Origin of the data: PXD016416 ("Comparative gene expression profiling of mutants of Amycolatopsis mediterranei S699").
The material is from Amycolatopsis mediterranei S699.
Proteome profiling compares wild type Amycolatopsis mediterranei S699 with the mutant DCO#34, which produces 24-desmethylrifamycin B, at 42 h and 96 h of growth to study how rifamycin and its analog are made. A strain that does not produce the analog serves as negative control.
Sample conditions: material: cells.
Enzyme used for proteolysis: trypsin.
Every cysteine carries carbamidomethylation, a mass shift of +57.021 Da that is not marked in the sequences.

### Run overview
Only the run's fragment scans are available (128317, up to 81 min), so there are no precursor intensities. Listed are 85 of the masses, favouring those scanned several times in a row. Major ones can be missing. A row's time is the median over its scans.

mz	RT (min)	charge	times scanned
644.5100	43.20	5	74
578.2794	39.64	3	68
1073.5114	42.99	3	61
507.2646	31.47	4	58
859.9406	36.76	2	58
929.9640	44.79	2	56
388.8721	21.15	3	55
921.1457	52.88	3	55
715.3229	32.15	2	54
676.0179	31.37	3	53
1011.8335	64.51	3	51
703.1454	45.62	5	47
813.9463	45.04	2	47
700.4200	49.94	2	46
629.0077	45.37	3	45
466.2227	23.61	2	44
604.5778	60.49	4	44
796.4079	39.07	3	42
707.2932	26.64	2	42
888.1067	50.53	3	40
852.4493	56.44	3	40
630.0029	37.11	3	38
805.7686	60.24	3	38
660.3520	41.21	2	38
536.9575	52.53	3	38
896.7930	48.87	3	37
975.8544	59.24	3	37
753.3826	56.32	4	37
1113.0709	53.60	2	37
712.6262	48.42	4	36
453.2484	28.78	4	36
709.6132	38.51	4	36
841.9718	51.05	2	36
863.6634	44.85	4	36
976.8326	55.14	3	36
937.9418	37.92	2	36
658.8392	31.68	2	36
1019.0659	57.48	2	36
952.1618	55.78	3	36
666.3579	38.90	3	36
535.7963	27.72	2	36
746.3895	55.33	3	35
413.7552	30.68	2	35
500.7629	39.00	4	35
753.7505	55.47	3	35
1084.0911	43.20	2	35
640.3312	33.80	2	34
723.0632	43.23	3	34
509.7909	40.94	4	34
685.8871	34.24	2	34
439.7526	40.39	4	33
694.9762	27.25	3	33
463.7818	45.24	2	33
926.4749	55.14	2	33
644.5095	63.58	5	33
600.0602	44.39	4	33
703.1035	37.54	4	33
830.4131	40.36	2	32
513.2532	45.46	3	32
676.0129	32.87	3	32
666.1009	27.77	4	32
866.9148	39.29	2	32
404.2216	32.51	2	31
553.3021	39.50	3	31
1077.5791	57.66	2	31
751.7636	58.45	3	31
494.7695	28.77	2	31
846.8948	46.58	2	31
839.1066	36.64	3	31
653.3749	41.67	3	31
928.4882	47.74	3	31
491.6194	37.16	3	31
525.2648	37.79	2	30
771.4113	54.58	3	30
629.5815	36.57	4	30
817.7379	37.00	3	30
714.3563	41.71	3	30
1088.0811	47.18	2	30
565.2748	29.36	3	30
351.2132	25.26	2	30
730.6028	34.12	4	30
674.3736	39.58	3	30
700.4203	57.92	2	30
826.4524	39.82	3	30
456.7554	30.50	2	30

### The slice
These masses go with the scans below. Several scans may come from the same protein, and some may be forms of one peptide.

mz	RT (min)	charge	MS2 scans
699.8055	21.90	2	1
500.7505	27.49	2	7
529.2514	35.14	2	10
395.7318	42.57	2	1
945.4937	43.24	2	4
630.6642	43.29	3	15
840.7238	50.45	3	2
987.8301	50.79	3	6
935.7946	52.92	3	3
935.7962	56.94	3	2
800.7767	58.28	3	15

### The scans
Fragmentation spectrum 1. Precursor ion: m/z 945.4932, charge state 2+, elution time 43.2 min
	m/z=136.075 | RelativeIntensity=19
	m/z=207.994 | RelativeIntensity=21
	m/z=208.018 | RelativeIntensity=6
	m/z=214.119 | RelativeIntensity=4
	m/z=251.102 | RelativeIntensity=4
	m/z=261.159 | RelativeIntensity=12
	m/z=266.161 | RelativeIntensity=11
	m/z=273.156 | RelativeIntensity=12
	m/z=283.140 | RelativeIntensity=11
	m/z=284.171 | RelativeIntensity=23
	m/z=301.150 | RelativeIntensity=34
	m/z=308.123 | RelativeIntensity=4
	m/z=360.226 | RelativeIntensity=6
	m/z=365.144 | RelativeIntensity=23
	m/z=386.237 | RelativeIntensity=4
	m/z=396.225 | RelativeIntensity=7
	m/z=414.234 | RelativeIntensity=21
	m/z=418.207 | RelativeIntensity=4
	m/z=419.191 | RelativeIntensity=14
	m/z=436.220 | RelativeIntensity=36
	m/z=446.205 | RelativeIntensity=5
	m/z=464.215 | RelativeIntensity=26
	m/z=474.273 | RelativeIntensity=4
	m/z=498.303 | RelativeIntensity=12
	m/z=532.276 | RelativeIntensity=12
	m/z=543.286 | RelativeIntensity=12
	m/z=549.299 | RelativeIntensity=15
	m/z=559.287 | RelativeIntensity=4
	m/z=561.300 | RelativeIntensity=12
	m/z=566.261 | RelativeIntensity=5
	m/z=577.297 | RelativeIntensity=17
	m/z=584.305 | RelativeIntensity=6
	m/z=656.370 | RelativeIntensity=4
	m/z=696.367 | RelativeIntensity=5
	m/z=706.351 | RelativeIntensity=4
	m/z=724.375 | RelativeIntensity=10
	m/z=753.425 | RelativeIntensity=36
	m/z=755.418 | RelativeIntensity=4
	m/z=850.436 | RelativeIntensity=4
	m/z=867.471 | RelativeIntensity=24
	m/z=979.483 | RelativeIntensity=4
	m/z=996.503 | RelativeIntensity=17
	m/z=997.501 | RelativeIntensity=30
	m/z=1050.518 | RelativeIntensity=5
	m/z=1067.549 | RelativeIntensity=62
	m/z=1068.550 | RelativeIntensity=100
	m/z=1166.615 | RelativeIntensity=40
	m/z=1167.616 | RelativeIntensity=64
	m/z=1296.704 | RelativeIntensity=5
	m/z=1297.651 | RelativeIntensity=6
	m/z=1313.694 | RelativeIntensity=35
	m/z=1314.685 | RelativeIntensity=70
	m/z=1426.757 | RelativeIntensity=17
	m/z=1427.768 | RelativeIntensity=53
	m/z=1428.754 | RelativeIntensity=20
Putative peptide: YSGGVLFVAENPSATLHK
ID confidence: very strong
From: Proteasome subunit alpha (prcA, A0A9R0NZH2)
Labelled peaks: imm(Y) = 136.075, internal GGV = 214.119, b2 = 251.102, y2-18 = 266.161, y2 = 284.171, internal SGGV = 301.150, b3 = 308.123, internal VLF = 360.226, b4 = 365.144, a5 = 436.220, b5-18 = 446.205, b5 = 464.215, y4 = 498.303, a6 = 549.299, b6-18 = 559.287, b6 = 577.297, y6 = 656.370, a7 = 696.367, b7-18 = 706.351, b7 = 724.375, y7 = 753.425, y8-17 = 850.436, y8 = 867.471, y9-17 = 979.483, y9 = 996.503, y10-17 = 1050.518, y10 = 1067.549, y11 = 1166.615, y12 = 1313.694, y13 = 1426.757

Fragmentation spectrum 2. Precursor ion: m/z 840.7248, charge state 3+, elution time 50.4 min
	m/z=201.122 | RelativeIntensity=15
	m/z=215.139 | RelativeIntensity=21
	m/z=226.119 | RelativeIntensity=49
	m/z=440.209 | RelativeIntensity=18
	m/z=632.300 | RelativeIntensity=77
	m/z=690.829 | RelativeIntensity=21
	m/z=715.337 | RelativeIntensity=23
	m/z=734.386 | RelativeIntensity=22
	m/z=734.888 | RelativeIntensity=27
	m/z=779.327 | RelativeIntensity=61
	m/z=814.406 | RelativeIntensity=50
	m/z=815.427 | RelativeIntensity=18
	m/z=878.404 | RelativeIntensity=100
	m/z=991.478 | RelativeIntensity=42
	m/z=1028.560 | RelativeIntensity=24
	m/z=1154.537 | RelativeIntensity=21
Putative peptide: LTYDGSIFDEPQYIVM[Oxidation]GGQNEK
ID confidence: strong
From: Proteasome subunit alpha (prcA, A0A9R0NZH2)
Labelled peaks: internal SI = 201.122, b2 = 215.139, internal PQ = 226.119, y6 = 632.300, y7-64 = 715.337, y7 = 779.327, y8-64 = 814.406, y8 = 878.404, y9 = 991.478, y10 = 1154.537

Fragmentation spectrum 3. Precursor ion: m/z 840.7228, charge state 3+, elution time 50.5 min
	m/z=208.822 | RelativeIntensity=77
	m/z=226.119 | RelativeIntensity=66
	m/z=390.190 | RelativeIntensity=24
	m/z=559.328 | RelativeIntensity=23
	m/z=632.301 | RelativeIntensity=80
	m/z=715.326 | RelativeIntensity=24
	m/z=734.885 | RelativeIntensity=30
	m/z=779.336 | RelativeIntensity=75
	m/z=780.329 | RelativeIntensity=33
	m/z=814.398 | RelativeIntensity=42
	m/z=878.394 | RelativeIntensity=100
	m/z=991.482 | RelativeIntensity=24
The same precursor as scan 2 and at about the same time. Recurring here: that scan's y6, y7, y8 and y9.
Putative peptide: LTYDGSIFDEPQYIVM[Oxidation]GGQNEK
ID confidence: weak
From: Proteasome subunit alpha (prcA, A0A9R0NZH2), if the peptide is right
Labelled peaks: internal PQ = 226.119, y6 = 632.301, y7 = 779.336, y8 = 878.394, y9 = 991.482

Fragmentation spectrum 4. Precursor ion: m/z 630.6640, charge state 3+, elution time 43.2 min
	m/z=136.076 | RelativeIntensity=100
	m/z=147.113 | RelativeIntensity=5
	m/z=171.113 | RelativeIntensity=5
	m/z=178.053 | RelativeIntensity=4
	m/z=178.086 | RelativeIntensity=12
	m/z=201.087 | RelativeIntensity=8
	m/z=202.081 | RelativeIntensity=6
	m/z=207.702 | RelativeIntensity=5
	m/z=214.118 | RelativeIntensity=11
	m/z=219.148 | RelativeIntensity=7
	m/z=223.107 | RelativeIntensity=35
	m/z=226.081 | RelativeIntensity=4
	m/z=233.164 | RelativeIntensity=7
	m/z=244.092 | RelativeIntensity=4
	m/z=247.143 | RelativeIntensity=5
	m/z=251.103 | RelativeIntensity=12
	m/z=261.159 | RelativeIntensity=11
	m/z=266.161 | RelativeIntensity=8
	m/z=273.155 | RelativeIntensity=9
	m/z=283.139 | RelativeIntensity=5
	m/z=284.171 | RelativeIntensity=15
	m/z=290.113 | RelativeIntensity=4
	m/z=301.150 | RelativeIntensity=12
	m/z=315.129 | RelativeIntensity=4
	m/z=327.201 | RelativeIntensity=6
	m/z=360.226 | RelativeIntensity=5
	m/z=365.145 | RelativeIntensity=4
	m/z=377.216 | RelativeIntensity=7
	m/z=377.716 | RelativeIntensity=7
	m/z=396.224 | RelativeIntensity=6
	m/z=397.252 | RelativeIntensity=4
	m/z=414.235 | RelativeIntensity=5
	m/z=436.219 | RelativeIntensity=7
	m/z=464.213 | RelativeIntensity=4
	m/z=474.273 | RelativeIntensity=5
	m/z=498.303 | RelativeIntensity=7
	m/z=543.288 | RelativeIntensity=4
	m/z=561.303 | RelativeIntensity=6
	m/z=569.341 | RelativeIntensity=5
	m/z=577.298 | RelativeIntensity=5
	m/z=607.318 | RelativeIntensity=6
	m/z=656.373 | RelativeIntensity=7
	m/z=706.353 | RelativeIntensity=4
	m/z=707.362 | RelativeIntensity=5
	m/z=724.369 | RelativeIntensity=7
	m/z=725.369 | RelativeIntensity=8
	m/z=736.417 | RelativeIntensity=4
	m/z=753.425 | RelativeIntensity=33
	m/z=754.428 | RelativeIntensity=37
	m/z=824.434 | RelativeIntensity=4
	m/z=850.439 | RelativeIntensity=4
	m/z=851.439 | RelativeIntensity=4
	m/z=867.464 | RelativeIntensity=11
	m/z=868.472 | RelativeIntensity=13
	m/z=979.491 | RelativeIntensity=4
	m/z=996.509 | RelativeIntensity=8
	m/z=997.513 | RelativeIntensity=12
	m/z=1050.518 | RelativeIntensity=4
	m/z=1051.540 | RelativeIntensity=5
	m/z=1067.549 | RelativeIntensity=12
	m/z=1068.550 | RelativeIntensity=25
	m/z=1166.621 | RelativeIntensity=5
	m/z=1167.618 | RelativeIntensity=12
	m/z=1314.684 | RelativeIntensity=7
Same neutral mass as scan 1, at another charge and at about the same time. The peaks in common include that scan's y2, y4, y6, y7, y8, y9, y10 and y11.
Putative peptide: YSGGVLFVAENPSATLHK
ID confidence: very strong
From: Proteasome subunit alpha (prcA, A0A9R0NZH2)
Labelled peaks: imm(Y) = 136.076, y1 = 147.113, internal VA = 171.113, internal AE = 201.087, internal SGG = 202.081, internal GGV = 214.118, internal FV-28 = 219.148, a2 = 223.107, internal EN-18 = 226.081, internal LF-28 = 233.164, internal EN = 244.092, internal FV = 247.143, b2 = 251.103, internal LF = 261.159, y2-18 = 266.161, y2 = 284.171, b3-18 = 290.113, internal SGGV = 301.150, internal AEN = 315.129, internal GGVL = 327.201, internal VLF = 360.226, b4 = 365.145, y7^2 = 377.216, y3 = 397.252, a5 = 436.219, b5 = 464.213, y4 = 498.303, y5 = 569.341, b6 = 577.298, internal PSATLH = 607.318, y6 = 656.373, b7-18 = 706.353, b7 = 724.369, y7 = 753.425, y8-17 = 850.439, y8-17 M+1 = 851.439, y8 = 867.464, y9-17 = 979.491, y9 = 996.509, y10-17 = 1050.518, y10 = 1067.549, y11 = 1166.621

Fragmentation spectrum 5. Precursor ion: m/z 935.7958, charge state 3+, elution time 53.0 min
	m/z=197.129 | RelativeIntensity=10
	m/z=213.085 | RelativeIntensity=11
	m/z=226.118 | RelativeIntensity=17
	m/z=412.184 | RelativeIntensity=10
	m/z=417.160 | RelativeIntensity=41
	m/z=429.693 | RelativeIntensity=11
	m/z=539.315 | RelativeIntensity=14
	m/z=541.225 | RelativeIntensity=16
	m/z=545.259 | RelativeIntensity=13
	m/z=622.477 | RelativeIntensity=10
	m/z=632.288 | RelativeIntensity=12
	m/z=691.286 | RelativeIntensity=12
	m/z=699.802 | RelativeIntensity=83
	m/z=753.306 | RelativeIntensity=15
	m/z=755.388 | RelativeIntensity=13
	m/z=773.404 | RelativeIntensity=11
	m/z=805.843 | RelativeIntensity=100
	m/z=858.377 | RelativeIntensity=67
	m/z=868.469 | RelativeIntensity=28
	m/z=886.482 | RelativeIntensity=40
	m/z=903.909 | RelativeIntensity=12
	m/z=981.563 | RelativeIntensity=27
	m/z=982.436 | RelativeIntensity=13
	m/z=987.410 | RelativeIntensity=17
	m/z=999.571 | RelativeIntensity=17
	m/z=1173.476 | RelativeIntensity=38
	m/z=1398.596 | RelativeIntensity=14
Putative peptide: LTGTALDTLLPVPDPQGEEPESKPEGD
ID confidence: strong
From: Proteasome subunit alpha (prcA, A0A9R0NZH2)
Labelled peaks: b2-18 = 197.129, internal PD = 213.085, internal PQ = 226.118, internal PQGE = 412.184, y4 = 417.160, y8^2 = 429.693, b6-18 = 539.315, internal PQGEE = 541.225, y5 = 545.259, y6 = 632.288, y13-17^2 = 691.286, y13^2 = 699.802, b8-18 = 755.388, b8 = 773.404, y15^2 = 805.843, y8 = 858.377, b9-18 = 868.469, b9 = 886.482, y17^2 = 903.909, b10-18 = 981.563, y9 = 987.410, b10 = 999.571, y11 = 1173.476, y13 = 1398.596

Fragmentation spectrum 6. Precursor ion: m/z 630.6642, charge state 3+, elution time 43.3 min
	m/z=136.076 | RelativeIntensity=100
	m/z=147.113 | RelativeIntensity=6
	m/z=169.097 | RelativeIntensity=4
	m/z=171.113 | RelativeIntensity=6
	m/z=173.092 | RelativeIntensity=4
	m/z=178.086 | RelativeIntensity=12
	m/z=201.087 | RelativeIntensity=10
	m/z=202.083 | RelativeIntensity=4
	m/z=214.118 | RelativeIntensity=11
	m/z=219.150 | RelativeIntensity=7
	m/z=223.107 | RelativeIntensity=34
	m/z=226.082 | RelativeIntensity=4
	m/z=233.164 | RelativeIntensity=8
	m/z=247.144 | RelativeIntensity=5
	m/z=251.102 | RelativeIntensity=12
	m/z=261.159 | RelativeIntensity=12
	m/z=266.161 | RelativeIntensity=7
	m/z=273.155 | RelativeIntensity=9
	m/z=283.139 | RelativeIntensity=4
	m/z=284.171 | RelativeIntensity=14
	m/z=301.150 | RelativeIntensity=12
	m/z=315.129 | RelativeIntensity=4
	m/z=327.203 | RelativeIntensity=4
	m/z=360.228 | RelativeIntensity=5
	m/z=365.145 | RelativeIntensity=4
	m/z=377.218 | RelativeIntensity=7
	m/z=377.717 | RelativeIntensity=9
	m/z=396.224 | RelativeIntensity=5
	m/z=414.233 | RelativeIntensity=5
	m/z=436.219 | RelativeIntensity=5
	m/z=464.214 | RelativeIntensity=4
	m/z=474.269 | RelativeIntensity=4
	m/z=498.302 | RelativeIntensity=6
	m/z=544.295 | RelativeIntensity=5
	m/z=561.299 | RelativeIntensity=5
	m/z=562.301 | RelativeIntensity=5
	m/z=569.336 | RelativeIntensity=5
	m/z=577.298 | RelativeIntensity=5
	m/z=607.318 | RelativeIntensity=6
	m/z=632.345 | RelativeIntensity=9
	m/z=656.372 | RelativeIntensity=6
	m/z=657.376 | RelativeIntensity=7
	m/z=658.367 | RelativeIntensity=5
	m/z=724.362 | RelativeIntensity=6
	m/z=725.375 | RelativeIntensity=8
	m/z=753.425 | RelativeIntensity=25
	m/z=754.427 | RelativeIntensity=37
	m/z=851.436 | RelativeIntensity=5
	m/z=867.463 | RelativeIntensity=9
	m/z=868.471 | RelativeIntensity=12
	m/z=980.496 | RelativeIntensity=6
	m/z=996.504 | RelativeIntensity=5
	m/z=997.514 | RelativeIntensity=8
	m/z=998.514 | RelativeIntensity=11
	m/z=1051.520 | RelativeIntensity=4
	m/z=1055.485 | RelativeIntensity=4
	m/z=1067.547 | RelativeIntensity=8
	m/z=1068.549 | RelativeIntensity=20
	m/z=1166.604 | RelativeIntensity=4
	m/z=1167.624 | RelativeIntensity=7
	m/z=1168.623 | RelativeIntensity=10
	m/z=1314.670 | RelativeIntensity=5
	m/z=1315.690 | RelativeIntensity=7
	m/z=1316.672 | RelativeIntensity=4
The same precursor as scan 4 and at about the same time. The peaks in common include scan 4's y5, y6, y7, y7^2, y8, y9, y10 and y11.
Putative peptide: YSGGVLFVAENPSATLHK
ID confidence: very strong
From: Proteasome subunit alpha (prcA, A0A9R0NZH2)
Labelled peaks: imm(Y) = 136.076, y1 = 147.113, internal VA = 171.113, internal AT = 173.092, internal AE = 201.087, internal SGG = 202.083, internal GGV = 214.118, internal FV-28 = 219.150, a2 = 223.107, internal LF-28 = 233.164, internal FV = 247.144, b2 = 251.102, internal LF = 261.159, y2-18 = 266.161, y2 = 284.171, internal SGGV = 301.150, internal AEN = 315.129, internal GGVL = 327.203, internal VLF = 360.228, b4 = 365.145, y7^2 = 377.218, a5 = 436.219, b5 = 464.214, y4 = 498.302, y5 = 569.336, b6 = 577.298, internal PSATLH = 607.318, y6 = 656.372, b7 = 724.362, y7 = 753.425, y8 = 867.463, y9 = 996.504, y10 = 1067.547, y11 = 1166.604

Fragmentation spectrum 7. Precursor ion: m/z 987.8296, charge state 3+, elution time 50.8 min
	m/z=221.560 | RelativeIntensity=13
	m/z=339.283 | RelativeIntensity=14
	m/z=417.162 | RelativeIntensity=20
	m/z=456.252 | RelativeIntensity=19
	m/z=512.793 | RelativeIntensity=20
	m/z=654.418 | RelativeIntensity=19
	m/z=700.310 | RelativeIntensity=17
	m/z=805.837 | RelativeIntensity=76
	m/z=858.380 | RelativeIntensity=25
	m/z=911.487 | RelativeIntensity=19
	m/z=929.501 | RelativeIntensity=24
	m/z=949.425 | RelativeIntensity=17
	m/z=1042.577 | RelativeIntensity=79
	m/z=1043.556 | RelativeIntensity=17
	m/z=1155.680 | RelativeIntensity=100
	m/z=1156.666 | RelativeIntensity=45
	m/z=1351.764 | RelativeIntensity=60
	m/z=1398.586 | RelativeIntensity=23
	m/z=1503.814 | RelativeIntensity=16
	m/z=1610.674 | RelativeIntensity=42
Relative to scan 5, this peptide measures about 156.10 Da heavier. The peaks in common include scan 5's y4, y8, y13 and y15^2. Moved by the same mass: scan 5's b8 to 929.501 (b9 here), b9 to 1042.577 (b10 here), b10 to 1155.680 (b11 here).
Putative peptide: RLTGTALDTLLPVPDPQGEEPESKPEGD
ID confidence: strong
From: Proteasome subunit alpha (prcA, A0A9R0NZH2)
Labelled peaks: y4 = 417.162, b9-18^2 = 456.252, b10-18^2 = 512.793, y15^2 = 805.837, y8 = 858.380, b9-18 = 911.487, b9 = 929.501, b10 = 1042.577, b20-18^2 = 1043.556, b11 = 1155.680, y13 = 1398.586, y15 = 1610.674

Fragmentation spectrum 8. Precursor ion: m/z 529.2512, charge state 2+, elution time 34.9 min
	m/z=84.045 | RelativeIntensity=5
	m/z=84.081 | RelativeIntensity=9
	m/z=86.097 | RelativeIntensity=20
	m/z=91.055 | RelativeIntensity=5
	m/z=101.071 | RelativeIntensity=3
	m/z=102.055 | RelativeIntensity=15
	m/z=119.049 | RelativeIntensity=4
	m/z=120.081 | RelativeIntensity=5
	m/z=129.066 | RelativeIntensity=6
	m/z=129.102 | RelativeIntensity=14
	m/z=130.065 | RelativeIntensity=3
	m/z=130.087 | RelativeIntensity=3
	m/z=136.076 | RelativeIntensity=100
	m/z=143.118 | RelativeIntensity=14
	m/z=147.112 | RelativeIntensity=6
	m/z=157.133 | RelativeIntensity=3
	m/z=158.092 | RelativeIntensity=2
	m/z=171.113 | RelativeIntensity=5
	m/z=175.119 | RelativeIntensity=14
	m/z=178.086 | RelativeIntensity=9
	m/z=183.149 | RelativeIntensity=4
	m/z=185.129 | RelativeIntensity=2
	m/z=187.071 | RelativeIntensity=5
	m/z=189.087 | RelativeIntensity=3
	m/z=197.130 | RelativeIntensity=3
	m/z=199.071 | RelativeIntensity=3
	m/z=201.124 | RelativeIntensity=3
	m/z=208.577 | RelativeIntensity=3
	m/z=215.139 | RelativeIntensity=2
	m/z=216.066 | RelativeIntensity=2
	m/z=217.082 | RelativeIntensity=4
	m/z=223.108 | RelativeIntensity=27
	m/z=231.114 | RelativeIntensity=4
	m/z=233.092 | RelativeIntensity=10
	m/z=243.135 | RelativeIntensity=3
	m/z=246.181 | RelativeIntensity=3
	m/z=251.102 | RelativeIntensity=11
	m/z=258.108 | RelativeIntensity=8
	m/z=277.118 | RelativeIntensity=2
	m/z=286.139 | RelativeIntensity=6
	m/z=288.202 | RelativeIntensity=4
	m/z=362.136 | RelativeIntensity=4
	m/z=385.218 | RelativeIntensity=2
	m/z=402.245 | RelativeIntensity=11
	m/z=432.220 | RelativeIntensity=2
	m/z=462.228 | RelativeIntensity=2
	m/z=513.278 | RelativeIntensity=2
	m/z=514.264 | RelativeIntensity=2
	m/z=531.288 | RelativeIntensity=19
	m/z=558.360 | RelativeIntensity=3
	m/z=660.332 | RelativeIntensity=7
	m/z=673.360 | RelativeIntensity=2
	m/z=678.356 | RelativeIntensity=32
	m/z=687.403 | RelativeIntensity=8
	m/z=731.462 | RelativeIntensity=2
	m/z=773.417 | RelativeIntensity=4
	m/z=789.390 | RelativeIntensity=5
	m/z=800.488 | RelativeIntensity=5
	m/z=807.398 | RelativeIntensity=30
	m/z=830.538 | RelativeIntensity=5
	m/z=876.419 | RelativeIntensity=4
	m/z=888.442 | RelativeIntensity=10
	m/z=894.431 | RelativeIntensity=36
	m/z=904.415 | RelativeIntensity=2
Putative peptide: YSEFENLR
ID confidence: very strong
From: Proteasome subunit alpha (prcA, A0A9R0NZH2)
Labelled peaks: imm(E-18) = 84.045, imm(L/I) = 86.097, imm(E) = 102.055, imm(F) = 120.081, imm(Y) = 136.076, y1-17 = 158.092, y1 = 175.119, internal SE-28 = 189.087, internal SE-18 = 199.071, internal SE = 217.082, a2 = 223.108, b2-18 = 233.092, b2 = 251.102, internal EF = 277.118, y2 = 288.202, b3-18 = 362.136, y3-17 = 385.218, y3 = 402.245, y4-18 = 513.278, y4-17 = 514.264, y4 = 531.288, y5 = 678.356, y6-18 = 789.390, y6 = 807.398, y7-18 = 876.419, y7 = 894.431
Another precursor seems to contribute: GIDLEVQER (2+, m/z 529.78): b2 = 171.113, b3 = 286.139, y3 = 432.220, y5 = 660.332, y6 = 773.417, y7 = 888.442

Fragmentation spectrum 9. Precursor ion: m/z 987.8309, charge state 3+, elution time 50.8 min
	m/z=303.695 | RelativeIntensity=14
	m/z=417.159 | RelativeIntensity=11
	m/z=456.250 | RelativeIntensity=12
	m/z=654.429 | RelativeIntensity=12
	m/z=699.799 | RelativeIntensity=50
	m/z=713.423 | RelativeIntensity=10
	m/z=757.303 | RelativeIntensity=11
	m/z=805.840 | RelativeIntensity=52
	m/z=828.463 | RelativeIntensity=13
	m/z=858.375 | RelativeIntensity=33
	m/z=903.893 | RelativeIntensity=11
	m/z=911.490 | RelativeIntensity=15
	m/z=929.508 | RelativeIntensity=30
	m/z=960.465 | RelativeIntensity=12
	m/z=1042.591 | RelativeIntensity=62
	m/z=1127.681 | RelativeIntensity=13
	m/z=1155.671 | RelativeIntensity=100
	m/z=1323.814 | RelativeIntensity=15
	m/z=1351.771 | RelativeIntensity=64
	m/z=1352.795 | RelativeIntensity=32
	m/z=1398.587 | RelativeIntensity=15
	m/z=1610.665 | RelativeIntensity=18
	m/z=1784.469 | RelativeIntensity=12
The same precursor as scan 7 and at about the same time. Recurring here: that scan's b9, b10, b11, y4, y8, y13, y15 and y15^2.
Putative peptide: RLTGTALDTLLPVPDPQGEEPESKPEGD
ID confidence: strong
From: Proteasome subunit alpha (prcA, A0A9R0NZH2)
Labelled peaks: y4 = 417.159, b9-18^2 = 456.250, y13^2 = 699.799, b7 = 713.423, y14^2 = 757.303, y15^2 = 805.840, b8 = 828.463, y8 = 858.375, y17^2 = 903.893, b9-18 = 911.490, b9 = 929.508, y18^2 = 960.465, b10 = 1042.591, b11 = 1155.671, b13 = 1351.771, y13 = 1398.587, y15 = 1610.665

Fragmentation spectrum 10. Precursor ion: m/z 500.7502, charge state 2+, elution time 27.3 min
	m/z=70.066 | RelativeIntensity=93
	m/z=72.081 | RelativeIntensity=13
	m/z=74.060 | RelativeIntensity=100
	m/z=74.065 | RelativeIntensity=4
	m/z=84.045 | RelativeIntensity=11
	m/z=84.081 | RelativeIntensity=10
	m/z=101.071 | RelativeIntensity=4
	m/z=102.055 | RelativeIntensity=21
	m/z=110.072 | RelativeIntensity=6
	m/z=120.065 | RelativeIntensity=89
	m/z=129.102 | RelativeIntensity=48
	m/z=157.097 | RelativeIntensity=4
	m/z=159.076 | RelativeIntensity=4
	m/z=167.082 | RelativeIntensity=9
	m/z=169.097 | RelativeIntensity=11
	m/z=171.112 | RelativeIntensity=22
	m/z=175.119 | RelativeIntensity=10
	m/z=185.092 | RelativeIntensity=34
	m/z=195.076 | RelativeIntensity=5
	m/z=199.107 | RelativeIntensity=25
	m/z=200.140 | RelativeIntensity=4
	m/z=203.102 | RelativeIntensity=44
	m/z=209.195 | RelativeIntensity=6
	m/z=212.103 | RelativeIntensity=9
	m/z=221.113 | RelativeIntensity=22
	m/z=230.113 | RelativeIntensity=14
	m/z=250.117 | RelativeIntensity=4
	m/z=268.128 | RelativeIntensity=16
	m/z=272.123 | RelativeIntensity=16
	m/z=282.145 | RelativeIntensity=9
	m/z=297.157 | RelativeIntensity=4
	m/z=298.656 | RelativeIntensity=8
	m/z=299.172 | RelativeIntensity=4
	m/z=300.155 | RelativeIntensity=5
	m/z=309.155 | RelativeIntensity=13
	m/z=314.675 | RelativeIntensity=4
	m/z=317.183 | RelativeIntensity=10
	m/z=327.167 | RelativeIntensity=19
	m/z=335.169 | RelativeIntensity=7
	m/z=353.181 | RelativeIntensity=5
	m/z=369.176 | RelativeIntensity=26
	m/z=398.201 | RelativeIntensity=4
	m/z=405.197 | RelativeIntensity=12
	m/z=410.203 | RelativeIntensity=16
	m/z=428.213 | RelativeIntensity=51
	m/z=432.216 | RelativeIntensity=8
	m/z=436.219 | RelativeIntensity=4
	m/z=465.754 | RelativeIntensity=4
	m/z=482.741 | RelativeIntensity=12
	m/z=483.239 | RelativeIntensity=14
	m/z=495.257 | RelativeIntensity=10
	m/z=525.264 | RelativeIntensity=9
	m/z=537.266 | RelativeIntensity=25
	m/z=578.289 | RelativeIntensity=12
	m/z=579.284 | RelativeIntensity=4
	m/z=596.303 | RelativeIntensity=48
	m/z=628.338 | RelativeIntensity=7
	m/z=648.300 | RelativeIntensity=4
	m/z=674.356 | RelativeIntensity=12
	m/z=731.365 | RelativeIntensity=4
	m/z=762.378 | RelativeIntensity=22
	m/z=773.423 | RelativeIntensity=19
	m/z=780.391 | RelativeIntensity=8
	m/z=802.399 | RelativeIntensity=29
Putative peptide: TPTQPAPSTT
ID confidence: very strong
From: Proteasome subunit alpha (prcA, A0A9R0NZH2)
Labelled peaks: imm(P) = 70.066, a1 = 74.060, imm(Q-17) = 84.045, imm(Q) = 101.071, y1-18 = 102.055, y1 = 120.065, internal PS-28 = 157.097, internal PS-18 = 167.082, internal PA = 169.097, a2 = 171.112, internal PS = 185.092, b2 = 199.107, y2-18 = 203.102, internal TQ-18 = 212.103, y2 = 221.113, internal TQ = 230.113, b3-18 = 282.145, internal QPA = 297.157, b3 = 300.155, internal PTQ-18 = 309.155, internal PTQ = 327.167, internal PAPS = 353.181, internal TQPA = 398.201, y4 = 405.197, b4-18 = 410.203, b4 = 428.213, internal PTQPA = 495.257, b5 = 525.264, b6-18 = 578.289, b6 = 596.303, b8-18 = 762.378, b8 = 780.391, y8 = 802.399

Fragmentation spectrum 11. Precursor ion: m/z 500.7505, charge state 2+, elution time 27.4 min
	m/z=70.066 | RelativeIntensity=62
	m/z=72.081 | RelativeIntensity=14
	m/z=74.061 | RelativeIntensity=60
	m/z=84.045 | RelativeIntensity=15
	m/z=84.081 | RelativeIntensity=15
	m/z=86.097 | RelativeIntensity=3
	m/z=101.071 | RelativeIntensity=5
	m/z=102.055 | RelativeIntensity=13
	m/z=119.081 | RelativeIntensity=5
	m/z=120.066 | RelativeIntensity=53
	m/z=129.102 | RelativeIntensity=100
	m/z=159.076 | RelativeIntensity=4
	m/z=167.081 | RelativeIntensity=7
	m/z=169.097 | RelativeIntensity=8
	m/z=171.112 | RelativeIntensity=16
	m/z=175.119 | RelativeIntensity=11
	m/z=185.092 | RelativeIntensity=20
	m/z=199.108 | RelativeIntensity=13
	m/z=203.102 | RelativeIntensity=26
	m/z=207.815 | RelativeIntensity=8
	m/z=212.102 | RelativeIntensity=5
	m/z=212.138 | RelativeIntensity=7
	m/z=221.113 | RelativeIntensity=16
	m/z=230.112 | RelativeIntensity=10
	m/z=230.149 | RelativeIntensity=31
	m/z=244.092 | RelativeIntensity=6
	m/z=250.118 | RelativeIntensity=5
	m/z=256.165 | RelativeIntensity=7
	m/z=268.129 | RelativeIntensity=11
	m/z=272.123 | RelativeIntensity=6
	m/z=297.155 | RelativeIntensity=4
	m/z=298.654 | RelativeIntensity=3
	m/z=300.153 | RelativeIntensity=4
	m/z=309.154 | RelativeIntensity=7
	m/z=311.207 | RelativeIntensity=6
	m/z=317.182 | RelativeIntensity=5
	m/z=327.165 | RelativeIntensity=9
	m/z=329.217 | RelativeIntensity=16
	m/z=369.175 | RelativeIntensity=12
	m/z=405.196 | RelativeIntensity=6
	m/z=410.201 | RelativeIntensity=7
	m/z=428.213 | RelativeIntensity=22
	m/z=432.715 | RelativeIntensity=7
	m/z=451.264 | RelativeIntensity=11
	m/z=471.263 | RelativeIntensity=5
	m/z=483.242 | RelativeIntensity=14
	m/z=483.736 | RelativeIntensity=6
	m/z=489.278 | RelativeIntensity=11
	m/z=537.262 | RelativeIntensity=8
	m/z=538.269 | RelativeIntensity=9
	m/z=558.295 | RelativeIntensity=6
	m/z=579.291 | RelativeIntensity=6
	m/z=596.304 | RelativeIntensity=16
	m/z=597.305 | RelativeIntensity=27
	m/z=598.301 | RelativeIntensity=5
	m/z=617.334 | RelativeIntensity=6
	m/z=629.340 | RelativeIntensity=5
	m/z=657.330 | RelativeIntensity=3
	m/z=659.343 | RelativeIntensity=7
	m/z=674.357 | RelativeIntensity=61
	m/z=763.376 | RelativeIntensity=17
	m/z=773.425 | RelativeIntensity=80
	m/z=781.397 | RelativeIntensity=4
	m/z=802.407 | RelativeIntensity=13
The same precursor as scan 10 and at about the same time. Recurring here: that scan's b2, b3, b4, b6, y1, y2 and y4.
Putative peptide: TPTQPAPSTT
ID confidence: very strong
From: Proteasome subunit alpha (prcA, A0A9R0NZH2)
Labelled peaks: imm(P) = 70.066, a1 = 74.061, imm(Q-17) = 84.045, imm(Q) = 101.071, y1-18 = 102.055, y1 = 120.066, a2 = 171.112, b2 = 199.108, y2-18 = 203.102, y2 = 221.113, internal QPA = 297.155, b3 = 300.153, internal PTQ-18 = 309.154, internal PTQ = 327.165, y4 = 405.196, b4-18 = 410.201, b4 = 428.213, b6 = 596.304

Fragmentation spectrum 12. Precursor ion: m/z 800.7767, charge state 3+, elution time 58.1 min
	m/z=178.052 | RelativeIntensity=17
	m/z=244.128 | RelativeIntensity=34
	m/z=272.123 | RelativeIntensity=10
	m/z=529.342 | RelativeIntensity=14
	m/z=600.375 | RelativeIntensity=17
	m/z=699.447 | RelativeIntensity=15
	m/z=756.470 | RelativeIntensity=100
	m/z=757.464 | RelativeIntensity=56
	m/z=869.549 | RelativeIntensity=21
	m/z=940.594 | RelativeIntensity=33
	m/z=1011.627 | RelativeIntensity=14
Putative peptide: LKETFEDGLDLQAALGVAVAALR
ID confidence: strong
From: Proteasome subunit alpha (prcA, A0A9R0NZH2)
Labelled peaks: y5 = 529.342, y6 = 600.375, y7 = 699.447, y8 = 756.470, y9 = 869.549, y10 = 940.594, y11 = 1011.627

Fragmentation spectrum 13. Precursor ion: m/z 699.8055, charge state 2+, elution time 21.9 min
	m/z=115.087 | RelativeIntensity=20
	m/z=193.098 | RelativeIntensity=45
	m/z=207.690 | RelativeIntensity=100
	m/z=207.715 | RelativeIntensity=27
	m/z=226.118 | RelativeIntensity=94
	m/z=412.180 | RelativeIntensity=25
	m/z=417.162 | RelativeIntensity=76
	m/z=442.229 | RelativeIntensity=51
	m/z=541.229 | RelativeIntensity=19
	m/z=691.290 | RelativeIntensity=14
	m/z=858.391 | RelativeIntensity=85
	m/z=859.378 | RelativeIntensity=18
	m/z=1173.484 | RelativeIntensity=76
Compared with scan 5, this peptide measures about 1406.77 Da lighter. The peaks in common include that scan's y4, y8 and y11.
Putative peptide: PQGEEPESKPEGD
ID confidence: strong
From: Proteasome subunit alpha (prcA, A0A9R0NZH2)
Labelled peaks: b2 = 226.118, b4 = 412.180, y4 = 417.162, internal PESK = 442.229, b5 = 541.229, parent-17^2 = 691.290, y8 = 858.391, y11 = 1173.484

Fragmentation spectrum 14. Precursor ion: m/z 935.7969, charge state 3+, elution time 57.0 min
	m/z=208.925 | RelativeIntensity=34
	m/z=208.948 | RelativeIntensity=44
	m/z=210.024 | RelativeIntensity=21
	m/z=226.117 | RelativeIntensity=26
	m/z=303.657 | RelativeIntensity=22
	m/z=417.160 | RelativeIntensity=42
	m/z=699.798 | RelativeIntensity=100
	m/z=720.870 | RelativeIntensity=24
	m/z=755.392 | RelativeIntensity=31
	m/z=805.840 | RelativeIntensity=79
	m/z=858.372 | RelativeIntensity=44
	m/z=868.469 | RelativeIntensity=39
Same precursor as scan 5, but 4 min later. Recurring here: that scan's y4, y8, y13^2 and y15^2.
Putative peptide: LTGTALDTLLPVPDPQGEEPESKPEGD
ID confidence: weak
From: Proteasome subunit alpha (prcA, A0A9R0NZH2), if the peptide is right
Labelled peaks: internal PQ = 226.117, y4 = 417.160, y13^2 = 699.798, b8-18 = 755.392, y15^2 = 805.840, y8 = 858.372, b9-18 = 868.469

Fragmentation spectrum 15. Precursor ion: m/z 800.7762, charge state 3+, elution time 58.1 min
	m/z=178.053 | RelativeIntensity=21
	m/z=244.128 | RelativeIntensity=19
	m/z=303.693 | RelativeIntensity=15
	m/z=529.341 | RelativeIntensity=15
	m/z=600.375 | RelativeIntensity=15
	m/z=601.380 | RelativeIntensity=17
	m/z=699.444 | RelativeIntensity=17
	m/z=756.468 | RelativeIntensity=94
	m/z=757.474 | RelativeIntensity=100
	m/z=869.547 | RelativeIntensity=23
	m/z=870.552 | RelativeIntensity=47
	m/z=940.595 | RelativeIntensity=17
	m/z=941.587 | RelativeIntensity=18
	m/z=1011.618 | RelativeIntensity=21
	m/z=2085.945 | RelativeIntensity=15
The same precursor as scan 12 and at about the same time. Shared peaks include that scan's y5, y6, y7, y8, y9, y10 and y11.
Putative peptide: LKETFEDGLDLQAALGVAVAALR
ID confidence: strong
From: Proteasome subunit alpha (prcA, A0A9R0NZH2)
Labelled peaks: y5 = 529.341, y6 = 600.375, y7 = 699.444, y8 = 756.468, y9 = 869.547, y10 = 940.595, y11 = 1011.618

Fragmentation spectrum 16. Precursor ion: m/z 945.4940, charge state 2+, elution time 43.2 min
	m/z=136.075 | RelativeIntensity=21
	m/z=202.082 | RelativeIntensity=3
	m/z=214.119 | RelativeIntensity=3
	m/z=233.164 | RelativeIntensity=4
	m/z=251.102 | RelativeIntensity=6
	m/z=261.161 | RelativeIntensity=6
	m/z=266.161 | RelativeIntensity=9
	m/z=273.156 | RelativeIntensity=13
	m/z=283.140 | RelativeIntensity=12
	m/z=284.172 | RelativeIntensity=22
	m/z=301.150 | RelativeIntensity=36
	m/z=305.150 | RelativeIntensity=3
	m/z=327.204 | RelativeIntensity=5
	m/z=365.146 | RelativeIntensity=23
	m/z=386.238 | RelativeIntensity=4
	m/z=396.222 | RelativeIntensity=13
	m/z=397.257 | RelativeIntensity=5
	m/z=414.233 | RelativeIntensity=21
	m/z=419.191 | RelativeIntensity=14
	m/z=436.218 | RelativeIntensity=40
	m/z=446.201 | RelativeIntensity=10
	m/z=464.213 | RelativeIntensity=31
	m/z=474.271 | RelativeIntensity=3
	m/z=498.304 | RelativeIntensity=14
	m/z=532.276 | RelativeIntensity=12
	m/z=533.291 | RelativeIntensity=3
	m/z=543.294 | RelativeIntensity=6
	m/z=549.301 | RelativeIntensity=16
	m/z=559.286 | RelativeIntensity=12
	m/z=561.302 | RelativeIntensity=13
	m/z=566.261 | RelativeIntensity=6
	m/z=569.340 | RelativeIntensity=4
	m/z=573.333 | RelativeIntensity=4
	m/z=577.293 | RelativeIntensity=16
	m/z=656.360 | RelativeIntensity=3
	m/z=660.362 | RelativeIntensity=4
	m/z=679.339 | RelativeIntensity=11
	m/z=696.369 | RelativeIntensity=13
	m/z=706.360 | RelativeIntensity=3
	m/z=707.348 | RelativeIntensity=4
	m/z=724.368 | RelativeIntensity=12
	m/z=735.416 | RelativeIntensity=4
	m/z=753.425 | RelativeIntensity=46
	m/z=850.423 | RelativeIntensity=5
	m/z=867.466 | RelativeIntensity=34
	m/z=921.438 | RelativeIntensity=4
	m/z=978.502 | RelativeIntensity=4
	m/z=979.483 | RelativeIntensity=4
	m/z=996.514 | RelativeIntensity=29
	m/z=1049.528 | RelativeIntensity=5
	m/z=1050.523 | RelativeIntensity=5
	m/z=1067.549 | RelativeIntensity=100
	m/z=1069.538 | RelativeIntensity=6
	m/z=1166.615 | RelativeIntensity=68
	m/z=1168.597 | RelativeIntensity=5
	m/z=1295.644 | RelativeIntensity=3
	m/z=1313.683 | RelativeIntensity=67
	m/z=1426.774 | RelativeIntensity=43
The same precursor as scan 1 and at about the same time. Shared peaks include scan 1's y4, y7, y8, y9, y10, y11, y12 and y13.
Putative peptide: YSGGVLFVAENPSATLHK
ID confidence: very strong
From: Proteasome subunit alpha (prcA, A0A9R0NZH2)
Labelled peaks: imm(Y) = 136.075, internal SGG = 202.082, internal GGV = 214.119, internal LF-28 = 233.164, b2 = 251.102, internal LF = 261.161, y2-18 = 266.161, y2 = 284.172, internal SGGV = 301.150, internal GGVL = 327.204, b4 = 365.146, y3 = 397.257, a5 = 436.218, b5-18 = 446.201, b5 = 464.213, y4 = 498.304, a6 = 549.301, b6-18 = 559.286, y5 = 569.340, b6 = 577.293, a7 = 696.369, b7-18 = 706.360, b7 = 724.368, y7-18 = 735.416, y7 = 753.425, y8 = 867.466, y9-18 = 978.502, y9-17 = 979.483, y9 = 996.514, y10-18 = 1049.528, y10-17 = 1050.523, y10 = 1067.549, y11 = 1166.615, y12 = 1313.683, y13 = 1426.774

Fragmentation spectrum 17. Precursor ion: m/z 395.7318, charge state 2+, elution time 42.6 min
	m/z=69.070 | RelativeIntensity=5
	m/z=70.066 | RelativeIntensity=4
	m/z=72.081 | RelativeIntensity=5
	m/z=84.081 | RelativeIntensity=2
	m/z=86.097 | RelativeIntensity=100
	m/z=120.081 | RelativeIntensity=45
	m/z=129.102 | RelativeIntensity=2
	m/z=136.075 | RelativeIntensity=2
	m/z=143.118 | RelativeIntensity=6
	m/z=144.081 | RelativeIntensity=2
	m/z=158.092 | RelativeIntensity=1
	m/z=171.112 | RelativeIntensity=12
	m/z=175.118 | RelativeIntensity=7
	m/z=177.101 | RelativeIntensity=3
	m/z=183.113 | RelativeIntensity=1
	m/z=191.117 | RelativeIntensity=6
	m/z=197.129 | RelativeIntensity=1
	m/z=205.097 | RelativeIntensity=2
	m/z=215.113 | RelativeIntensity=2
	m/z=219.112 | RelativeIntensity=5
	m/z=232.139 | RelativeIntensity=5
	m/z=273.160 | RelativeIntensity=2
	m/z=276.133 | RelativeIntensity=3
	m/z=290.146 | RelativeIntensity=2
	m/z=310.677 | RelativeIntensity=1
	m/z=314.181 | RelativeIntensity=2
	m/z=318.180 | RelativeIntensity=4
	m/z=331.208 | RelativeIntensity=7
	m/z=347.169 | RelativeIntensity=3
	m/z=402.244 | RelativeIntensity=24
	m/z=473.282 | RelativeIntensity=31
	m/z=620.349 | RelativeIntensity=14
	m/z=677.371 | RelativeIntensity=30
Putative peptide: IGFAAVGR
ID confidence: very strong
From: Proteasome subunit alpha (prcA, A0A9R0NZH2)
Labelled peaks: imm(V) = 72.081, imm(L/I) = 86.097, imm(F) = 120.081, a2 = 143.118, y1-17 = 158.092, b2 = 171.112, y1 = 175.118, internal GF-28 = 177.101, internal FA-28 = 191.117, internal GF = 205.097, y2-17 = 215.113, internal FA = 219.112, y2 = 232.139, internal GFA = 276.133, internal FAA = 290.146, y6^2 = 310.677, y3-17 = 314.181, b3 = 318.180, y3 = 331.208, internal GFAA = 347.169, y4 = 402.244, y5 = 473.282, y6 = 620.349, y7 = 677.371

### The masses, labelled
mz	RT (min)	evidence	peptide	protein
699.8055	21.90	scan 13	PQGEEPESKPEGD	prcA
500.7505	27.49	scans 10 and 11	TPTQPAPSTT	prcA
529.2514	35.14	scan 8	YSEFENLR	prcA
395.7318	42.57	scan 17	IGFAAVGR	prcA
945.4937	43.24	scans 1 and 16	YSGGVLFVAENPSATLHK	prcA
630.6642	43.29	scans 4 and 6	YSGGVLFVAENPSATLHK	prcA
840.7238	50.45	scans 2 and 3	LTYDGSIFDEPQYIVM[Oxidation]GGQNEK	prcA
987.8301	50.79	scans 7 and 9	RLTGTALDTLLPVPDPQGEEPESKPEGD	prcA
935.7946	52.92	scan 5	LTGTALDTLLPVPDPQGEEPESKPEGD	prcA
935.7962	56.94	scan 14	LTGTALDTLLPVPDPQGEEPESKPEGD (uncertain)	prcA, if the peptide is right
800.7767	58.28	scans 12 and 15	LKETFEDGLDLQAALGVAVAALR	prcA

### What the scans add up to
- Scans 1, 2, 4, 5, 6, 7, 8, 9, 10, 11, 12, 13, 15, 16 and 17: 9 peptides of Proteasome subunit alpha (prcA, A0A9R0NZH2). These scans cover residues 35-52, 60-75, 139-160, 165-197 and 237-264 of its 264 residues. Scans 3 and 14 may belong here too.